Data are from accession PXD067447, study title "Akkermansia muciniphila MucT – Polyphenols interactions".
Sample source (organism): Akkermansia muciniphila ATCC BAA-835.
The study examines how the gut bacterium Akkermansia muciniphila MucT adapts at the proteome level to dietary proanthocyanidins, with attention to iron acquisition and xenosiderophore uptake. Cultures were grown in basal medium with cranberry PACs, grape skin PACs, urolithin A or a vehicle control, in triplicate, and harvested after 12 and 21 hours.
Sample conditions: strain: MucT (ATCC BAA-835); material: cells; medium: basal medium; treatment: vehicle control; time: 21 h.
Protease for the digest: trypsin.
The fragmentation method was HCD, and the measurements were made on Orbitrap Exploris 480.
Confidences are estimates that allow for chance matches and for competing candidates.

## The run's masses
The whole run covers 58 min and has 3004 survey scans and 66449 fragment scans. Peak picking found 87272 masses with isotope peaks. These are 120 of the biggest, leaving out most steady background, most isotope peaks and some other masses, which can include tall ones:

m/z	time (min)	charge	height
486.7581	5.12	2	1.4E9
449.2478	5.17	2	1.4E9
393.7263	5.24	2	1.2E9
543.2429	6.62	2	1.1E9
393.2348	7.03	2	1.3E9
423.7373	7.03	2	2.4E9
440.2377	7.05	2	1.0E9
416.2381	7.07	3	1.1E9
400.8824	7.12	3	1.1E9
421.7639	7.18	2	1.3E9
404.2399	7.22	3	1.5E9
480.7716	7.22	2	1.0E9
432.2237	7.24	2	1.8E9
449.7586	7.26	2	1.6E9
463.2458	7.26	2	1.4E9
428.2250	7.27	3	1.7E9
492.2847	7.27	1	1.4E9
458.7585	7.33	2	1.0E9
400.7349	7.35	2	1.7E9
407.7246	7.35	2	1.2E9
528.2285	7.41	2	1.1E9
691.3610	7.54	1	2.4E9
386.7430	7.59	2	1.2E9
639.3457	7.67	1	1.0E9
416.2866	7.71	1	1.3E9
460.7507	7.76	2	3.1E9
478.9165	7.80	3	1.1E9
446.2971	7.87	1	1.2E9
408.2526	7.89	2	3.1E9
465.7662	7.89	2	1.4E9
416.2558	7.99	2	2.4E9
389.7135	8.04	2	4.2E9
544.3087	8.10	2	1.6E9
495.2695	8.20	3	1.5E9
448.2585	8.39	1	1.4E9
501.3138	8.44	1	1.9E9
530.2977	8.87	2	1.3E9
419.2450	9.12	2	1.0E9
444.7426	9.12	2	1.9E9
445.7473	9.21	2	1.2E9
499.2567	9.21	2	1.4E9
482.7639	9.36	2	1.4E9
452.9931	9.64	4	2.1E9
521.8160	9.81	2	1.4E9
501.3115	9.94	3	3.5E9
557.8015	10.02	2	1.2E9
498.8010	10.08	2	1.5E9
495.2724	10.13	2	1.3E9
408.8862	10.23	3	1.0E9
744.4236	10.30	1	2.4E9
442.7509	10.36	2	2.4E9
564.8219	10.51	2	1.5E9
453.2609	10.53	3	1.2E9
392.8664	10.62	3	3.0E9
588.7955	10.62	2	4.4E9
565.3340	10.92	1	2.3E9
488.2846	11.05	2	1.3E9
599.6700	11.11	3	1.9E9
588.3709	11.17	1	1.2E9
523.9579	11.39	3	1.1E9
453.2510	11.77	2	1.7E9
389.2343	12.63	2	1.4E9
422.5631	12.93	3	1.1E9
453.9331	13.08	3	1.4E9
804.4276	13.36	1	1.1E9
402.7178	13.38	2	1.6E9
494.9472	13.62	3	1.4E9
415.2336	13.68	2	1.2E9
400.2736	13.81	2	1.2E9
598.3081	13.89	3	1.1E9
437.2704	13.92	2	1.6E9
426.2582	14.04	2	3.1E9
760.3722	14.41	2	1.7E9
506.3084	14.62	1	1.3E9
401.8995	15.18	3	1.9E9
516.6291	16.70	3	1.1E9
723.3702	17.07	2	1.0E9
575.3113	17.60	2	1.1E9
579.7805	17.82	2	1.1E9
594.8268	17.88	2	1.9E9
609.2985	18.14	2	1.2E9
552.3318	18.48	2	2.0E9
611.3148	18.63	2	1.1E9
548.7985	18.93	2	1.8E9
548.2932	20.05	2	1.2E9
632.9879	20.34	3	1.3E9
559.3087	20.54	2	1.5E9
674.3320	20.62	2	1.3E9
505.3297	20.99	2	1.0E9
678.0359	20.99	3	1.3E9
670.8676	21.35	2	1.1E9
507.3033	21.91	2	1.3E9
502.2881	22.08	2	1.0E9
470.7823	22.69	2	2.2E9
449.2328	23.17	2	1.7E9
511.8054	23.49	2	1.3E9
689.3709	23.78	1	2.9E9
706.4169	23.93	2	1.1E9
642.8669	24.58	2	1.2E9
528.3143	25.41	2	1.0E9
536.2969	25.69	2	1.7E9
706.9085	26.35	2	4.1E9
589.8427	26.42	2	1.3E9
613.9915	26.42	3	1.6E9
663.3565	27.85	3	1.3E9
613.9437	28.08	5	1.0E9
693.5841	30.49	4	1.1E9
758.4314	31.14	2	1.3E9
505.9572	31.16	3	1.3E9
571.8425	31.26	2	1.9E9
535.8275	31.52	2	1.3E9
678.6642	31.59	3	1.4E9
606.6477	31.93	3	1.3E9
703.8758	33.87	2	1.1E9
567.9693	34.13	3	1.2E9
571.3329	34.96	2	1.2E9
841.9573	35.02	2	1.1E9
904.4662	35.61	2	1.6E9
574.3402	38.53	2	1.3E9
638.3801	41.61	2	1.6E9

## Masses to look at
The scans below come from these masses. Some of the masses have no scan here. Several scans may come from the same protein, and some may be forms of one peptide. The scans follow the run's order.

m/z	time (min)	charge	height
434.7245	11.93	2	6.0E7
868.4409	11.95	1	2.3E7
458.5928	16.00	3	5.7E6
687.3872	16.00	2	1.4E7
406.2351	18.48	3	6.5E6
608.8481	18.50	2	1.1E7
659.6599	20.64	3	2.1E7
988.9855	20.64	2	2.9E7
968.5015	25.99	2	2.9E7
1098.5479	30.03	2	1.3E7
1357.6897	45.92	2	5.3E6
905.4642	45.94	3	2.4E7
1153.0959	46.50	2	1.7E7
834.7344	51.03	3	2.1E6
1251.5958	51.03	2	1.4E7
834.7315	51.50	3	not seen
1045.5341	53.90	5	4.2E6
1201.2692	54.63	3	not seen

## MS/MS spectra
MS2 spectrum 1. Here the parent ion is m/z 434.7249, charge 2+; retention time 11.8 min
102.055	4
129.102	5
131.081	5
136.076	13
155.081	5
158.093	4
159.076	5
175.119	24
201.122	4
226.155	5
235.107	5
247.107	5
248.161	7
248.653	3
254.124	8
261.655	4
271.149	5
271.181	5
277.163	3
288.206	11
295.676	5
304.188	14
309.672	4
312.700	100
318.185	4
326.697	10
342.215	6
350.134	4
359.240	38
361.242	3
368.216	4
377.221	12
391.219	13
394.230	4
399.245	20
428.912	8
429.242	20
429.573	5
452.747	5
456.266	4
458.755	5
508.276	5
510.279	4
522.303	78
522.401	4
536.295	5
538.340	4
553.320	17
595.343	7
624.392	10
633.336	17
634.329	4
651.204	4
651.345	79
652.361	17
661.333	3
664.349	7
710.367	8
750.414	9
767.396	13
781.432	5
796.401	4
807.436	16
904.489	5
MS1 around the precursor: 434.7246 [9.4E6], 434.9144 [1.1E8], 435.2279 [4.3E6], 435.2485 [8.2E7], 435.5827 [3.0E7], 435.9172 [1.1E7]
Explained peaks: y2 +TK at 248.161; y3 +I at 361.242; y5 +YA at 595.343; y6 +D at 710.367; y7 +G at 767.396; b2 +TG at 159.076; y1-H2O at 129.102; a2 at 131.081; Y immonium at 136.076
Peptide candidates:
* TGDYAITK 0.90
Another precursor seems to contribute: NRKPGVEYALR (3+, m/z 434.91): y1 at 175.119; b2 at 271.149; y3 at 359.240; b3 at 399.245; y4 at 522.303; b5 at 553.320; y5 at 651.345; y6 at 750.414; b7 at 781.432; y7 at 807.436; y8 at 904.489

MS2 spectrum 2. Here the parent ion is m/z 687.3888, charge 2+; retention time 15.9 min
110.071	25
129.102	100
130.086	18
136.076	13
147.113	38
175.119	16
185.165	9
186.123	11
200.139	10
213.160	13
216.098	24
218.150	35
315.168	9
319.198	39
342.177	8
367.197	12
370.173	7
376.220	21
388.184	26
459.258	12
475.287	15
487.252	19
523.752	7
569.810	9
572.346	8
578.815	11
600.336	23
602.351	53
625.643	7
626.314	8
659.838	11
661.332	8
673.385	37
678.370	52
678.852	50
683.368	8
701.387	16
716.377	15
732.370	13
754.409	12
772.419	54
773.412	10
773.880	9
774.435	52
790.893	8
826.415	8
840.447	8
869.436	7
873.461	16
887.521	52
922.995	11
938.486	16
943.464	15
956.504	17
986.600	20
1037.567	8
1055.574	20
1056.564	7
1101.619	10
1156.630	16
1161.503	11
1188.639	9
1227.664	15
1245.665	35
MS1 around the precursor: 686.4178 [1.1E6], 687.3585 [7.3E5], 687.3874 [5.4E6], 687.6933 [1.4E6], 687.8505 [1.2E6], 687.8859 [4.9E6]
Explained peaks: y1 +K at 147.113; y2 +A at 218.150; y3 +T at 319.198; y6 +PSV at 602.351; y7 +A at 673.385; y8 +T at 774.435; y9 +L at 887.521; y11 +DV at 1101.619; y12 +S at 1188.639; y13 +G at 1245.665; b2 +KG at 186.123; b4 +SD at 388.184; b5 +V at 487.252; b6 +L at 600.336; b7 +T at 701.387; b8 +A at 772.419; b10 +PS at 956.504; b11 +V at 1055.574; b12 +T at 1156.630; b12²⁺ at 578.815; b13 +A at 1227.664; y1-H2O at 129.102; y1-NH3 at 130.086; y2-H2O at 200.139; b4-H2O at 370.173; b7-H2O at 683.368; b8-H2O at 754.409; b10-H2O at 938.486; b11-H2O at 1037.567; b12-H2O²⁺ at 569.810; a5 at 459.258; internal VL-CO at 185.165; internal VL at 213.160
Peptide candidates:
* KGSDVLTAPSVTAK 0.99

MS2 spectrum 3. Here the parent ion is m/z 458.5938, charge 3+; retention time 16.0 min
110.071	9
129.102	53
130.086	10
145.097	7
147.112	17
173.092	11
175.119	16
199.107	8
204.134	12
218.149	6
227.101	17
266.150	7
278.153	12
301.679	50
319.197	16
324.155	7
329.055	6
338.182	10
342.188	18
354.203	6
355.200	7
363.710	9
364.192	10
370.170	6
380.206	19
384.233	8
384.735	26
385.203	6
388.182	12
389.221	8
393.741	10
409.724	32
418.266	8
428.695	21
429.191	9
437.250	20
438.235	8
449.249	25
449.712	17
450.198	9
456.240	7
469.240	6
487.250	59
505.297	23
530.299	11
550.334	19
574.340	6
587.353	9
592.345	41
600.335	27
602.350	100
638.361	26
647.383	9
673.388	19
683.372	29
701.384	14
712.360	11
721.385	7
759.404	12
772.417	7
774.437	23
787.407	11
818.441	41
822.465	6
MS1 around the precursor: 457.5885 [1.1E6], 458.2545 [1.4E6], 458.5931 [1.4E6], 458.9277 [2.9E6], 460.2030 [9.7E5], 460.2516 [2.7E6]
The same neutral mass as scan 2, at another charge and at about the same time. Recurring here: that scan's b7, b8, y1, y2, y3, y6, y7 and y8.
Explained peaks: y1 +K at 147.112; y2 +A at 218.149; y3 +T at 319.197; y4 +V at 418.266; y5 +S at 505.297; y6 +P at 602.350; y6²⁺ at 301.679; y7 +A at 673.388; y8 +T at 774.437; b4 at 388.182; b5 +V at 487.250; b6 +L at 600.335; b7 +T at 701.384; b8 +A at 772.417; y1-H2O at 129.102; y1-NH3 at 130.086; b4-H2O at 370.170; b5-H2O at 469.240; b7-H2O at 683.372; b7-H2O²⁺ at 342.188; internal TA-CO at 145.097; internal TA at 173.092
Peptide candidates:
* KGSDVLTAPSVTAK 0.99

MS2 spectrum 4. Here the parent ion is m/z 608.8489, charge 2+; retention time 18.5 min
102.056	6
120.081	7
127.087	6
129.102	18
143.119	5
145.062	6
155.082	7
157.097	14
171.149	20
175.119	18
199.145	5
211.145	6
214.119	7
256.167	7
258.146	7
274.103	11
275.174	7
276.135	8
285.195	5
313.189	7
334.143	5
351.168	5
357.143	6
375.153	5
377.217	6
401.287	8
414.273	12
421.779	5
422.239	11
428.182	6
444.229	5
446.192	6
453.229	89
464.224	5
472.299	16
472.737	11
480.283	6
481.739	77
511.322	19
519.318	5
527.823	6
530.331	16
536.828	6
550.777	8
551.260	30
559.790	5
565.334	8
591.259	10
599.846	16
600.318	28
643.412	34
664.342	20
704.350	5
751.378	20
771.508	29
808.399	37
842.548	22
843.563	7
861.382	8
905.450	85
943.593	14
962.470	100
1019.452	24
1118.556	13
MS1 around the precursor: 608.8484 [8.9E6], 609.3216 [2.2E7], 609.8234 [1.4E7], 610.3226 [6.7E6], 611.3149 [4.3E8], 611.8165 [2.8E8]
Explained peaks: y1 +R at 175.119; y3 +II at 401.287; y4 +E at 530.331; y5 +I at 643.412; y6 +K at 771.508; y7 +A at 842.548; y7²⁺ at 421.779; y8 +T at 943.593; y8²⁺ at 472.299; y9²⁺ +E at 536.828; y10²⁺ +G at 565.334; b2 +SG at 145.062; b3 +E at 274.103; b4 +T at 375.153; b5 +A at 446.192; y9-H2O²⁺ at 527.823; b4-H2O at 357.143; b5-H2O at 428.182; precursor-H2O²⁺ at 599.846; internal TAKI at 414.273; E immonium at 102.056
Peptide candidates:
* SGETAKIEIIR 0.99

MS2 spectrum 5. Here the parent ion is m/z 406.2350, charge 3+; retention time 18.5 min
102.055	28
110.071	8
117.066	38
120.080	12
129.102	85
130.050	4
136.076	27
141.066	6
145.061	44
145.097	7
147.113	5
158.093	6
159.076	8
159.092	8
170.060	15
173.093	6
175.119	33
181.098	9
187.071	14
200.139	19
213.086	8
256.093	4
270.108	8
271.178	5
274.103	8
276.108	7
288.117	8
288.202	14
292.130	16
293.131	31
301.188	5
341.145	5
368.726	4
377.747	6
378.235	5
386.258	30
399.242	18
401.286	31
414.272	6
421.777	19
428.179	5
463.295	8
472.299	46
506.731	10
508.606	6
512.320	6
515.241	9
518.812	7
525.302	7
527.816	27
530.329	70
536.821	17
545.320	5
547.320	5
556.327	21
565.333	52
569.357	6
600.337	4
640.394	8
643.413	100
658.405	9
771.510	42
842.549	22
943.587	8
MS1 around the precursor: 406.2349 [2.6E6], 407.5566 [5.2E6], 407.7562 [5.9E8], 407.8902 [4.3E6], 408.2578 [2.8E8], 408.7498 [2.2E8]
Same neutral mass as scan 4, in a different charge state and at about the same time. Shared peaks include that scan's y5, y6, y7, y7²⁺, y8, y8²⁺, y9²⁺ and y10²⁺.
Explained peaks: y1 +R at 175.119; y2 +I at 288.202; y3 +I at 401.286; y4 +E at 530.329; y5 +I at 643.413; y6 +K at 771.510; y6²⁺ at 386.258; y7 +A at 842.549; y7²⁺ at 421.777; y8 +T at 943.587; y8²⁺ at 472.299; y9²⁺ +E at 536.821; y10²⁺ +G at 565.333; b2 +SG at 145.061; b3 +E at 274.103; y1-NH3 at 158.093; y2-NH3 at 271.178; y4-H2O at 512.320; y6-NH3²⁺ at 377.747; y8-H2O²⁺ at 463.295; y9-H2O²⁺ at 527.816; y10-H2O²⁺ at 556.327; b3-H2O at 256.093; b5-H2O at 428.179; a2 at 117.066; internal TA-CO at 145.097; internal GE-CO at 159.076; internal TA at 173.093; internal GE at 187.071; internal AK at 200.139; internal GET-H2O at 270.108; internal GET at 288.117; internal TAK at 301.188; internal TAKI at 414.272; E immonium at 102.055
Peptide candidates:
* SGETAKIEIIR 0.99

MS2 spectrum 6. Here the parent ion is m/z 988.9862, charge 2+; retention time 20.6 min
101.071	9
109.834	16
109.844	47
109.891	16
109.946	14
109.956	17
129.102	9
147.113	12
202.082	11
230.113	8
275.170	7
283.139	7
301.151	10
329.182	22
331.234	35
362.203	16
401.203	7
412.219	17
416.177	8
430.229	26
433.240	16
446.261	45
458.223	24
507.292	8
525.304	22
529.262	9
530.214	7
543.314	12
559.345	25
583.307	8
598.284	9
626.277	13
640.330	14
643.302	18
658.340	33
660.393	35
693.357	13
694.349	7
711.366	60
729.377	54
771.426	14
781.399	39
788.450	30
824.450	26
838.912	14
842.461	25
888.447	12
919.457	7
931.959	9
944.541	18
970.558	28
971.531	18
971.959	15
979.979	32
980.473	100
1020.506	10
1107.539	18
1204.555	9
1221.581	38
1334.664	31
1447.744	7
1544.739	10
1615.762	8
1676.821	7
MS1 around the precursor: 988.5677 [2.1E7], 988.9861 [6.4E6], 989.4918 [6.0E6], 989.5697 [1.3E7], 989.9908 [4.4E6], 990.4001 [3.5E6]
Explained peaks: y1 +K at 147.113; y2 +Q at 275.170; y3 +S at 362.203; y4 +A at 433.240; y8 at 919.457; y9 +T at 1020.506; y10 +S at 1107.539; y11 +N at 1221.581; y12 +L at 1334.664; y13 +L at 1447.744; y14²⁺ +N at 781.399; y15 +D at 1676.821; y15²⁺ at 838.912; y16²⁺ +V at 888.447; y17²⁺ +S at 931.959; b2 +NS at 202.082; b3 +V at 301.151; b4 +D at 416.177; b5 +N at 530.214; b6 +L at 643.302; b14 at 1544.739; b15 +A at 1615.762; y1-H2O at 129.102; y11-NH3 at 1204.555; b3-H2O at 283.139; b6-NH3 at 626.277; precursor-H2O²⁺ at 979.979; precursor-NH3²⁺ at 980.473; Q immonium at 101.071
Peptide candidates:
* NSVDNLLNSTNRSEASQK 0.99

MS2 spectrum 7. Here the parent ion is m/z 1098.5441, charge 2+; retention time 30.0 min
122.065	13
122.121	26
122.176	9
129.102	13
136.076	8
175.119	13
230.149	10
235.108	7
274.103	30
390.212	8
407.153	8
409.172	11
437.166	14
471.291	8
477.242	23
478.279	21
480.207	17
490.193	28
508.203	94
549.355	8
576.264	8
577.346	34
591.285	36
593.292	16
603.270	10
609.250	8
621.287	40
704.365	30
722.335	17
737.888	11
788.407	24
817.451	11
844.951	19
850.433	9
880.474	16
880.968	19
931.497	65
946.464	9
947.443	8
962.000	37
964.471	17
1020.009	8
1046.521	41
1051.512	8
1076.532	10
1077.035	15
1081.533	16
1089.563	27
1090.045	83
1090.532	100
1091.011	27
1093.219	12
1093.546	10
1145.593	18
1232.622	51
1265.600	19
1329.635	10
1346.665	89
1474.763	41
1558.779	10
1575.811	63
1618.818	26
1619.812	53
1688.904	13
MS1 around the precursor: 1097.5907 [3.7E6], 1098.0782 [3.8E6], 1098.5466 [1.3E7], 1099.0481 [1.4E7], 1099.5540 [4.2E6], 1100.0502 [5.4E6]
Explained peaks: y1 +R at 175.119; y3 +TN at 390.212; y4 +S at 477.242; y5 +N at 591.285; y6 +L at 704.365; y7 +L at 817.451; y8 +N at 931.497; y9 +D at 1046.521; y10 +V at 1145.593; y11 +S at 1232.622; y12 +N at 1346.665; y13 +K at 1474.763; y13²⁺ at 737.888; y14 +T at 1575.811; y14²⁺ at 788.407; y15 +I at 1688.904; y15²⁺ at 844.951; y16²⁺ +A at 880.474; y17²⁺ +Y at 962.000; b3 +TGD at 274.103; b4 +Y at 437.166; b5 +A at 508.203; b6 +I at 621.287; b7 +T at 722.335; b8 +K at 850.433; b9 +N at 964.471; b10 +S at 1051.512; b12 +VD at 1265.600; y12-NH3 at 1329.635; y14-NH3 at 1558.779; b5-H2O at 490.193; b6-H2O at 603.270; b9-H2O at 946.464; b9-NH3 at 947.443; a4 at 409.172; a5 at 480.207; a6 at 593.292; precursor-NH3²⁺ at 1090.045; internal TK at 230.149; internal YA at 235.108; Y immonium at 136.076; y16²⁺+i at 880.968
Peptide candidates:
* TGDYAITKNSVDNLLNSTNR 0.99

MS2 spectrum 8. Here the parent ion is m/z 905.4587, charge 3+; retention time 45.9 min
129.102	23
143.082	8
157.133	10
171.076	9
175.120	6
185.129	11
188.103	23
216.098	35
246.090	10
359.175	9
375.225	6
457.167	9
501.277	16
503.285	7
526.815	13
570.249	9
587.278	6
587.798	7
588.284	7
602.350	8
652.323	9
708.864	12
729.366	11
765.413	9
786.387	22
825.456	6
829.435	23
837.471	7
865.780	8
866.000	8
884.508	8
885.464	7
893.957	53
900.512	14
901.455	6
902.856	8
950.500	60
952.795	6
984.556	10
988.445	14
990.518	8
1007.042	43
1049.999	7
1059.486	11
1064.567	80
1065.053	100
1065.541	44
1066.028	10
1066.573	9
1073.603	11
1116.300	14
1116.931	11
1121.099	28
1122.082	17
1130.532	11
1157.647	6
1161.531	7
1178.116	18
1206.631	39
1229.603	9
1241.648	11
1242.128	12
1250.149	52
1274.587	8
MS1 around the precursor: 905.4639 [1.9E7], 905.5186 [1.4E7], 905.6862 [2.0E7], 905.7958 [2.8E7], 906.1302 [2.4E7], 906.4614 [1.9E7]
Explained peaks: y1 +R at 175.120; y10²⁺ at 587.798; y11²⁺ +E at 652.323; y12²⁺ +I at 708.864; y13²⁺ +L at 765.413; y14²⁺ +Q at 829.435; y15²⁺ +E at 893.957; y16²⁺ +I at 950.500; y17²⁺ +L at 1007.042; y19²⁺ +LD at 1121.099; y20²⁺ +N at 1178.116; y21²⁺ +G at 1206.631; y22²⁺ +S at 1250.149; b2 +NT at 216.098; b6 at 587.278; b5-NH3 at 457.167; b6-NH3 at 570.249; a2 at 188.103
Peptide candidates:
* NTSGNLDLIEQLIENTRGESQQVR 0.99
Another precursor seems to contribute: NMITGAAQMDGAILVVAASDGPMPQTR (3+, m/z 905.78): b2 at 246.090; b3 at 359.175; y4 at 501.277; b6 at 588.284; y10 at 1059.486; y11 at 1130.532; y12 at 1229.603; b13 at 1274.587

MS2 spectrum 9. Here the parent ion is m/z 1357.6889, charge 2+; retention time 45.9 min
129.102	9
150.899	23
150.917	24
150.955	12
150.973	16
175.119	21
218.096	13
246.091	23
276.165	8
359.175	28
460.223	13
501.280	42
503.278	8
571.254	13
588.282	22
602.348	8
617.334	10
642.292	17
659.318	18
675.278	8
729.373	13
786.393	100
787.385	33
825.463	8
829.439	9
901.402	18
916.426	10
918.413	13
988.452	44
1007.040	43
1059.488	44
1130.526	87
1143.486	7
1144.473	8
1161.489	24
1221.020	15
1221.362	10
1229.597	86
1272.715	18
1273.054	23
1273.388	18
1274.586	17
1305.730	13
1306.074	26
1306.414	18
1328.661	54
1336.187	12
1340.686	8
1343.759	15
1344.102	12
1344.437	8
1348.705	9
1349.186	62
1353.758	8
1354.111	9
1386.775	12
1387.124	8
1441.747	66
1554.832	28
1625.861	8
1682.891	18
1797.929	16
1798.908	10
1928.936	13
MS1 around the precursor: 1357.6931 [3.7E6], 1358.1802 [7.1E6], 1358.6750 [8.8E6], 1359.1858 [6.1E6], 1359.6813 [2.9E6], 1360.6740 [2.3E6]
The same neutral mass as scan 8, in a different charge state and at about the same time. Recurring here: that scan's y1, y14²⁺ and y17²⁺.
Explained peaks: y1 +R at 175.119; y5 at 617.334; y14²⁺ at 829.439; y17²⁺ +LIE at 1007.040; precursor-H2O²⁺ at 1348.705; precursor-NH3²⁺ at 1349.186
Peptide candidates:
* NTSGNLDLIEQLIENTRGESQQVR 0.60
Another precursor seems to contribute: NMITGAAQMDGAILVVAASDGPMPQTR (2+, m/z 1358.17): b2 at 246.091; y2 at 276.165; b3 at 359.175; b4 at 460.223; y4 at 501.280; b6 at 588.282; b7 at 659.318; y6 at 729.373; y7 at 786.393; b9 at 918.413; y9 at 988.452; y10 at 1059.488; y11 at 1130.526; y12 at 1229.597; b13 at 1274.586; y13 at 1328.661; y14 at 1441.747; y15 at 1554.832; y16 at 1625.861; y17 at 1682.891

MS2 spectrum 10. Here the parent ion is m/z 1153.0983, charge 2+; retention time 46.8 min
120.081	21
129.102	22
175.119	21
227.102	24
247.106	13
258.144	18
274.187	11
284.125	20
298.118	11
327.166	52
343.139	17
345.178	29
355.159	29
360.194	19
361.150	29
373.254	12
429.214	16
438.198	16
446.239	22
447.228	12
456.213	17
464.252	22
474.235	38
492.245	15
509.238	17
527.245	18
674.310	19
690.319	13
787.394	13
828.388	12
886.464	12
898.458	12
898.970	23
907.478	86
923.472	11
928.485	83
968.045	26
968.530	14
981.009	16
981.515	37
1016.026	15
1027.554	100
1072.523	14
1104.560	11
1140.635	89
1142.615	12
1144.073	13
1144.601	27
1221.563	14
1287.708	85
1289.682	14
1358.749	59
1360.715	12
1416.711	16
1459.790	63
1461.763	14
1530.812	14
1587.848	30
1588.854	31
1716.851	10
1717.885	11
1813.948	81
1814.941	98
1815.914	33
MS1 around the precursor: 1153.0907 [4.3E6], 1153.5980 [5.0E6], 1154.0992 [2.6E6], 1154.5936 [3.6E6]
Explained peaks: y1 +R at 175.119; y2 +V at 274.187; y3 +V at 373.254; y9 at 928.485; y10 +V at 1027.554; y11 +L at 1140.635; y12 +F at 1287.708; y13 +A at 1358.749; y14 +T at 1459.790; y15 +A at 1530.812; y16 +G at 1587.848; y18 +PE at 1813.948; y18²⁺ at 907.478; y19²⁺ +F at 981.009; b3 +SGI at 258.144; b4 +S at 345.178; b5 +F at 492.245; y18-H2O²⁺ at 898.458; y18-NH3²⁺ at 898.970; y20-NH3²⁺ at 1016.026; b4-H2O at 327.166; b5-H2O at 474.235; b9-H2O at 828.388; a5 at 464.252; internal PE at 227.102; internal PEG at 284.125; internal PEGA at 355.159; internal PEGATA at 527.245; F immonium at 120.081; y16+i at 1588.854; y18+i at 1814.941
Peptide candidates:
* SGISFPEGATAFLVNGN(-nh3)SSLVVR 0.35
* SGISFPEGATAFLVN(-nh3)GNSSLVVR 0.35

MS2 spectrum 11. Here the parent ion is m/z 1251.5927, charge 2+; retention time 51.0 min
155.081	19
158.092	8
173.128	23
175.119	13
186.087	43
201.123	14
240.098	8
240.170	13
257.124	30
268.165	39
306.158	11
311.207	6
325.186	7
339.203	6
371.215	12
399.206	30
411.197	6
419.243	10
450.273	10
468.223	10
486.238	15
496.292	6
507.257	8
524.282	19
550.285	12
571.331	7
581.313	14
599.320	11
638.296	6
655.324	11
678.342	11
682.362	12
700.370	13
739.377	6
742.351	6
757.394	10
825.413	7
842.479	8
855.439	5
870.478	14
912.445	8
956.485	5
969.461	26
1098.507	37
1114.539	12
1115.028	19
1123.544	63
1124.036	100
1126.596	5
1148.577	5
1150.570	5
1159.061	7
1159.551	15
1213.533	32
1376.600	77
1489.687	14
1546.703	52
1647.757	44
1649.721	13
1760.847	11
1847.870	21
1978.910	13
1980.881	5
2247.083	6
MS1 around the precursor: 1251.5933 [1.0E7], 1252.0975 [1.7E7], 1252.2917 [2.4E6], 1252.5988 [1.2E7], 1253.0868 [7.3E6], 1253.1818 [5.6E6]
Explained peaks: y1 +R at 175.119; y2 +M at 306.158; y3 +L at 419.243; y4 +M at 550.285; y5 +Q at 678.342; y6 +F at 825.413; y7 +S at 912.445; y8 +G at 969.461; y9 +E at 1098.507; y10 +D at 1213.533; y11 +Y at 1376.600; y12 +I at 1489.687; y13 +G at 1546.703; y14 +T at 1647.757; y15 +L at 1760.847; y16 +S at 1847.870; y17 +M at 1978.910; y20²⁺ +PGI at 1123.544; y21²⁺ +A at 1159.061; b2 +NA at 186.087; b3 +A at 257.124; b5 +PG at 411.197; b6 +I at 524.282; b7 +M at 655.324; b8 +S at 742.351; b9 +L at 855.439; b10 +T at 956.485; b12 +GI at 1126.596; y20-H2O²⁺ at 1114.539; y20-NH3²⁺ at 1115.028; b3-NH3 at 240.098; b6-NH3 at 507.257; b7-NH3 at 638.296; a2 at 158.092; internal PG at 155.081; internal SL-CO at 173.128; internal SL at 201.123; internal PGI at 268.165; internal APGI at 339.203; internal PGIM at 399.206; internal PGIMS at 486.238; internal PGIMSL at 599.320; y20²⁺+i at 1124.036
Peptide candidates:
* NAAPGIMSLTGIYDEGSFQMLMR 0.99

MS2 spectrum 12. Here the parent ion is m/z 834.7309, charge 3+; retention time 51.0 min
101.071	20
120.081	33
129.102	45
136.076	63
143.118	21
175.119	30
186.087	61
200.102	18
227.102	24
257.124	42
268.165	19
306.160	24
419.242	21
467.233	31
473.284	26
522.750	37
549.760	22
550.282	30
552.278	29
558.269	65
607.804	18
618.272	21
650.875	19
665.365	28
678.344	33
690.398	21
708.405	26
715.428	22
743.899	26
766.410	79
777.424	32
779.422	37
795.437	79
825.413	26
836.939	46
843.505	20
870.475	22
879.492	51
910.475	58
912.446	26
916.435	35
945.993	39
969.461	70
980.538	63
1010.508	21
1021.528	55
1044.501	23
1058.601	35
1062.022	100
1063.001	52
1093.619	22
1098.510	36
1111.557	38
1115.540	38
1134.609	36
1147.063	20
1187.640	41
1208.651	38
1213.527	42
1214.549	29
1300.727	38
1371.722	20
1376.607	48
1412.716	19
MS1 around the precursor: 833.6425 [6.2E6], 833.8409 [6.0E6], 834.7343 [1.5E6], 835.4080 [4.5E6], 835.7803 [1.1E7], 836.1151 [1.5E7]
The same neutral mass as scan 11, in a different charge state and at about the same time. The peaks in common include scan 11's y4, y5, y6, y7, y8, y9, y10 and y11.
Explained peaks: y1 +R at 175.119; y2 +M at 306.160; y3 +L at 419.242; y4 +M at 550.282; y5 +Q at 678.344; y6 +F at 825.413; y7 +S at 912.446; y8 +G at 969.461; y9 +E at 1098.510; y9²⁺ at 549.760; y10 +D at 1213.527; y11 +Y at 1376.607; b2 +NA at 186.087; b3 +A at 257.124; internal PGI at 268.165; Q immonium at 101.071; F immonium at 120.081; Y immonium at 136.076
Peptide candidates:
* NAAPGIMSLTGIYDEGSFQMLMR 0.99
Another precursor seems to contribute: KKTNDEEAQAVCEAFDAWLENTKEIVQAR (4+, m/z 834.91): y4 at 473.284; y7 at 843.505; b8 at 916.435; b9 at 1044.501; y9 at 1058.601; b10 at 1115.540; y10 at 1187.640; y11 at 1300.727

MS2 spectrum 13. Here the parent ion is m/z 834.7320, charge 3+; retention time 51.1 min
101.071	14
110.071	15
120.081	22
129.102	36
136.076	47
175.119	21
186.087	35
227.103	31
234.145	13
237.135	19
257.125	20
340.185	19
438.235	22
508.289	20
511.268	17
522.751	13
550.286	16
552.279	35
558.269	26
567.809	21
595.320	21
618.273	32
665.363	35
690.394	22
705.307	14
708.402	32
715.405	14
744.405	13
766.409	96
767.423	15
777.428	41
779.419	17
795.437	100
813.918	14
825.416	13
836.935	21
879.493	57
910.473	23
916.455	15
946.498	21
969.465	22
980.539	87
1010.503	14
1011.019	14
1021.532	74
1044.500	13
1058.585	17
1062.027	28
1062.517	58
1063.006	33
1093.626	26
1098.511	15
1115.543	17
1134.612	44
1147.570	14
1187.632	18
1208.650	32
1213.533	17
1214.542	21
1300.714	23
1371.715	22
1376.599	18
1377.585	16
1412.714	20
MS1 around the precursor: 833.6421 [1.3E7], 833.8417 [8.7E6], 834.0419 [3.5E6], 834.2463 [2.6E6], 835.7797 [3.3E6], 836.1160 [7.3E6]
Same precursor as scan 12 and at about the same time. Shared peaks include that scan's b3, y1, y4, y6, y8, y9, y10 and y11.
Explained peaks: y1 +R at 175.119; y4 +MLM at 550.286; y6 +FQ at 825.416; y8 +GS at 969.465; y9 +E at 1098.511; y10 +D at 1213.533; y11 +Y at 1376.599; b2 +NA at 186.087; b3 +A at 257.125; Q immonium at 101.071; F immonium at 120.081; Y immonium at 136.076; y10+i at 1214.542
Peptide candidates:
* NAAPGIMSLTGIYDEGSFQMLMR 0.90
Another precursor seems to contribute: KKTNDEEAQAVCEAFDAWLENTKEIVQAR (4+, m/z 834.91): y6 at 715.405; b9 at 1044.500; y10 at 1187.632; y11 at 1300.714

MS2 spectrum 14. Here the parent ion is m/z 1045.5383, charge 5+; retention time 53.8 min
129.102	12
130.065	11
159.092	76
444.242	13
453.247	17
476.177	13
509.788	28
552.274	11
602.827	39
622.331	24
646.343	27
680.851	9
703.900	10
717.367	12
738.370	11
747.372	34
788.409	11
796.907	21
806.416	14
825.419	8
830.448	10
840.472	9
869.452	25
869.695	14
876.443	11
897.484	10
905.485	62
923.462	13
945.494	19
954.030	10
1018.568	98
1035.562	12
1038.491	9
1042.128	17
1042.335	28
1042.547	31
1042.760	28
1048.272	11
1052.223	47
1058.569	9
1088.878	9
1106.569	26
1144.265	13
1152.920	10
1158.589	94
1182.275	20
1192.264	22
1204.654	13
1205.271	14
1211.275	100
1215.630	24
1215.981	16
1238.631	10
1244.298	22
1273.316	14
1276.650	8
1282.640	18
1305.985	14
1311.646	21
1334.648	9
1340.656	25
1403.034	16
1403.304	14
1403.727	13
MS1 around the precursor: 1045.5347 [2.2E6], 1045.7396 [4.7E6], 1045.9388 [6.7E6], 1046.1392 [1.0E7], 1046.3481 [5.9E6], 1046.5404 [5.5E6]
Explained peaks: no assignments
Peptide candidates: none found

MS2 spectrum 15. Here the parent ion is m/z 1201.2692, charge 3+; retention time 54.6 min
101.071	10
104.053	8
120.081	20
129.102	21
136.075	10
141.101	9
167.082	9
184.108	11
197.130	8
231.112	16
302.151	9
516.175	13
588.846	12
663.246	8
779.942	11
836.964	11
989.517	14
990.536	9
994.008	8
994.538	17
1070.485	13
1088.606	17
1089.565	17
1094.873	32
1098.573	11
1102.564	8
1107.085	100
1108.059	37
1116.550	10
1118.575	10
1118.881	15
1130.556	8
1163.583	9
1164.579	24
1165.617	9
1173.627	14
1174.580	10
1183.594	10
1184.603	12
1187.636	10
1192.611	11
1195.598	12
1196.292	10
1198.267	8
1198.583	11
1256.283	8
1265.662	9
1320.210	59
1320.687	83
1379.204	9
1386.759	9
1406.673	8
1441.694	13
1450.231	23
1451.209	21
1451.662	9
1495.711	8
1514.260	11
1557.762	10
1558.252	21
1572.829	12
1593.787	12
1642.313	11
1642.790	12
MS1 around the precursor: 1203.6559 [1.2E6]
Explained peaks: no assignments
Peptide candidates: no reliable match

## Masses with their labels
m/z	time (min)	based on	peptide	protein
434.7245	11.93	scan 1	TGDYAITK	Type II and III secretion system protein (B2UR39)
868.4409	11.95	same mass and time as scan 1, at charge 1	TGDYAITK	Type II and III secretion system protein (B2UR39)
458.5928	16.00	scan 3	KGSDVLTAPSVTAK	Type II and III secretion system protein (B2UR39)
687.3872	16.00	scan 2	KGSDVLTAPSVTAK	Type II and III secretion system protein (B2UR39)
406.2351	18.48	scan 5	SGETAKIEIIR	Type II and III secretion system protein (B2UR39)
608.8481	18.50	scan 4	SGETAKIEIIR	Type II and III secretion system protein (B2UR39)
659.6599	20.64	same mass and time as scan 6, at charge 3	NSVDNLLNSTNRSEASQK	Type II and III secretion system protein (B2UR39)
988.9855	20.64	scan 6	NSVDNLLNSTNRSEASQK	Type II and III secretion system protein (B2UR39)
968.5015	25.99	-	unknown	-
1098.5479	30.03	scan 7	TGDYAITKNSVDNLLNSTNR	Type II and III secretion system protein (B2UR39)
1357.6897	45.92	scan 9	NTSGNLDLIEQLIENTRGESQQVR (uncertain)	Type II and III secretion system protein (B2UR39), if the peptide is right
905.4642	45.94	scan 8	NTSGNLDLIEQLIENTRGESQQVR	Type II and III secretion system protein (B2UR39)
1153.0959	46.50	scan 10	SGISFPEGATAFLVNGN(-nh3)SSLVVR (only a guess)	Type II and III secretion system protein (B2UR39), if the peptide is right
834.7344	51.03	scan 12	NAAPGIMSLTGIYDEGSFQMLMR	Type II and III secretion system protein (B2UR39)
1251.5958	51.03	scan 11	NAAPGIMSLTGIYDEGSFQMLMR	Type II and III secretion system protein (B2UR39)
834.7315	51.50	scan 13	NAAPGIMSLTGIYDEGSFQMLMR	Type II and III secretion system protein (B2UR39)
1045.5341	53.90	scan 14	unknown	-
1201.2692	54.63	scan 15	unknown	-

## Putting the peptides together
- Scans 1, 2, 3, 4, 5, 6, 7, 8, 11, 12 and 13: 7 peptides of Type II and III secretion system protein (Amuc_1098, B2UR39). These scans cover residues 498-521, 600-648 and 654-678 of its 907 residues. Scans 9 and 10 may belong here too.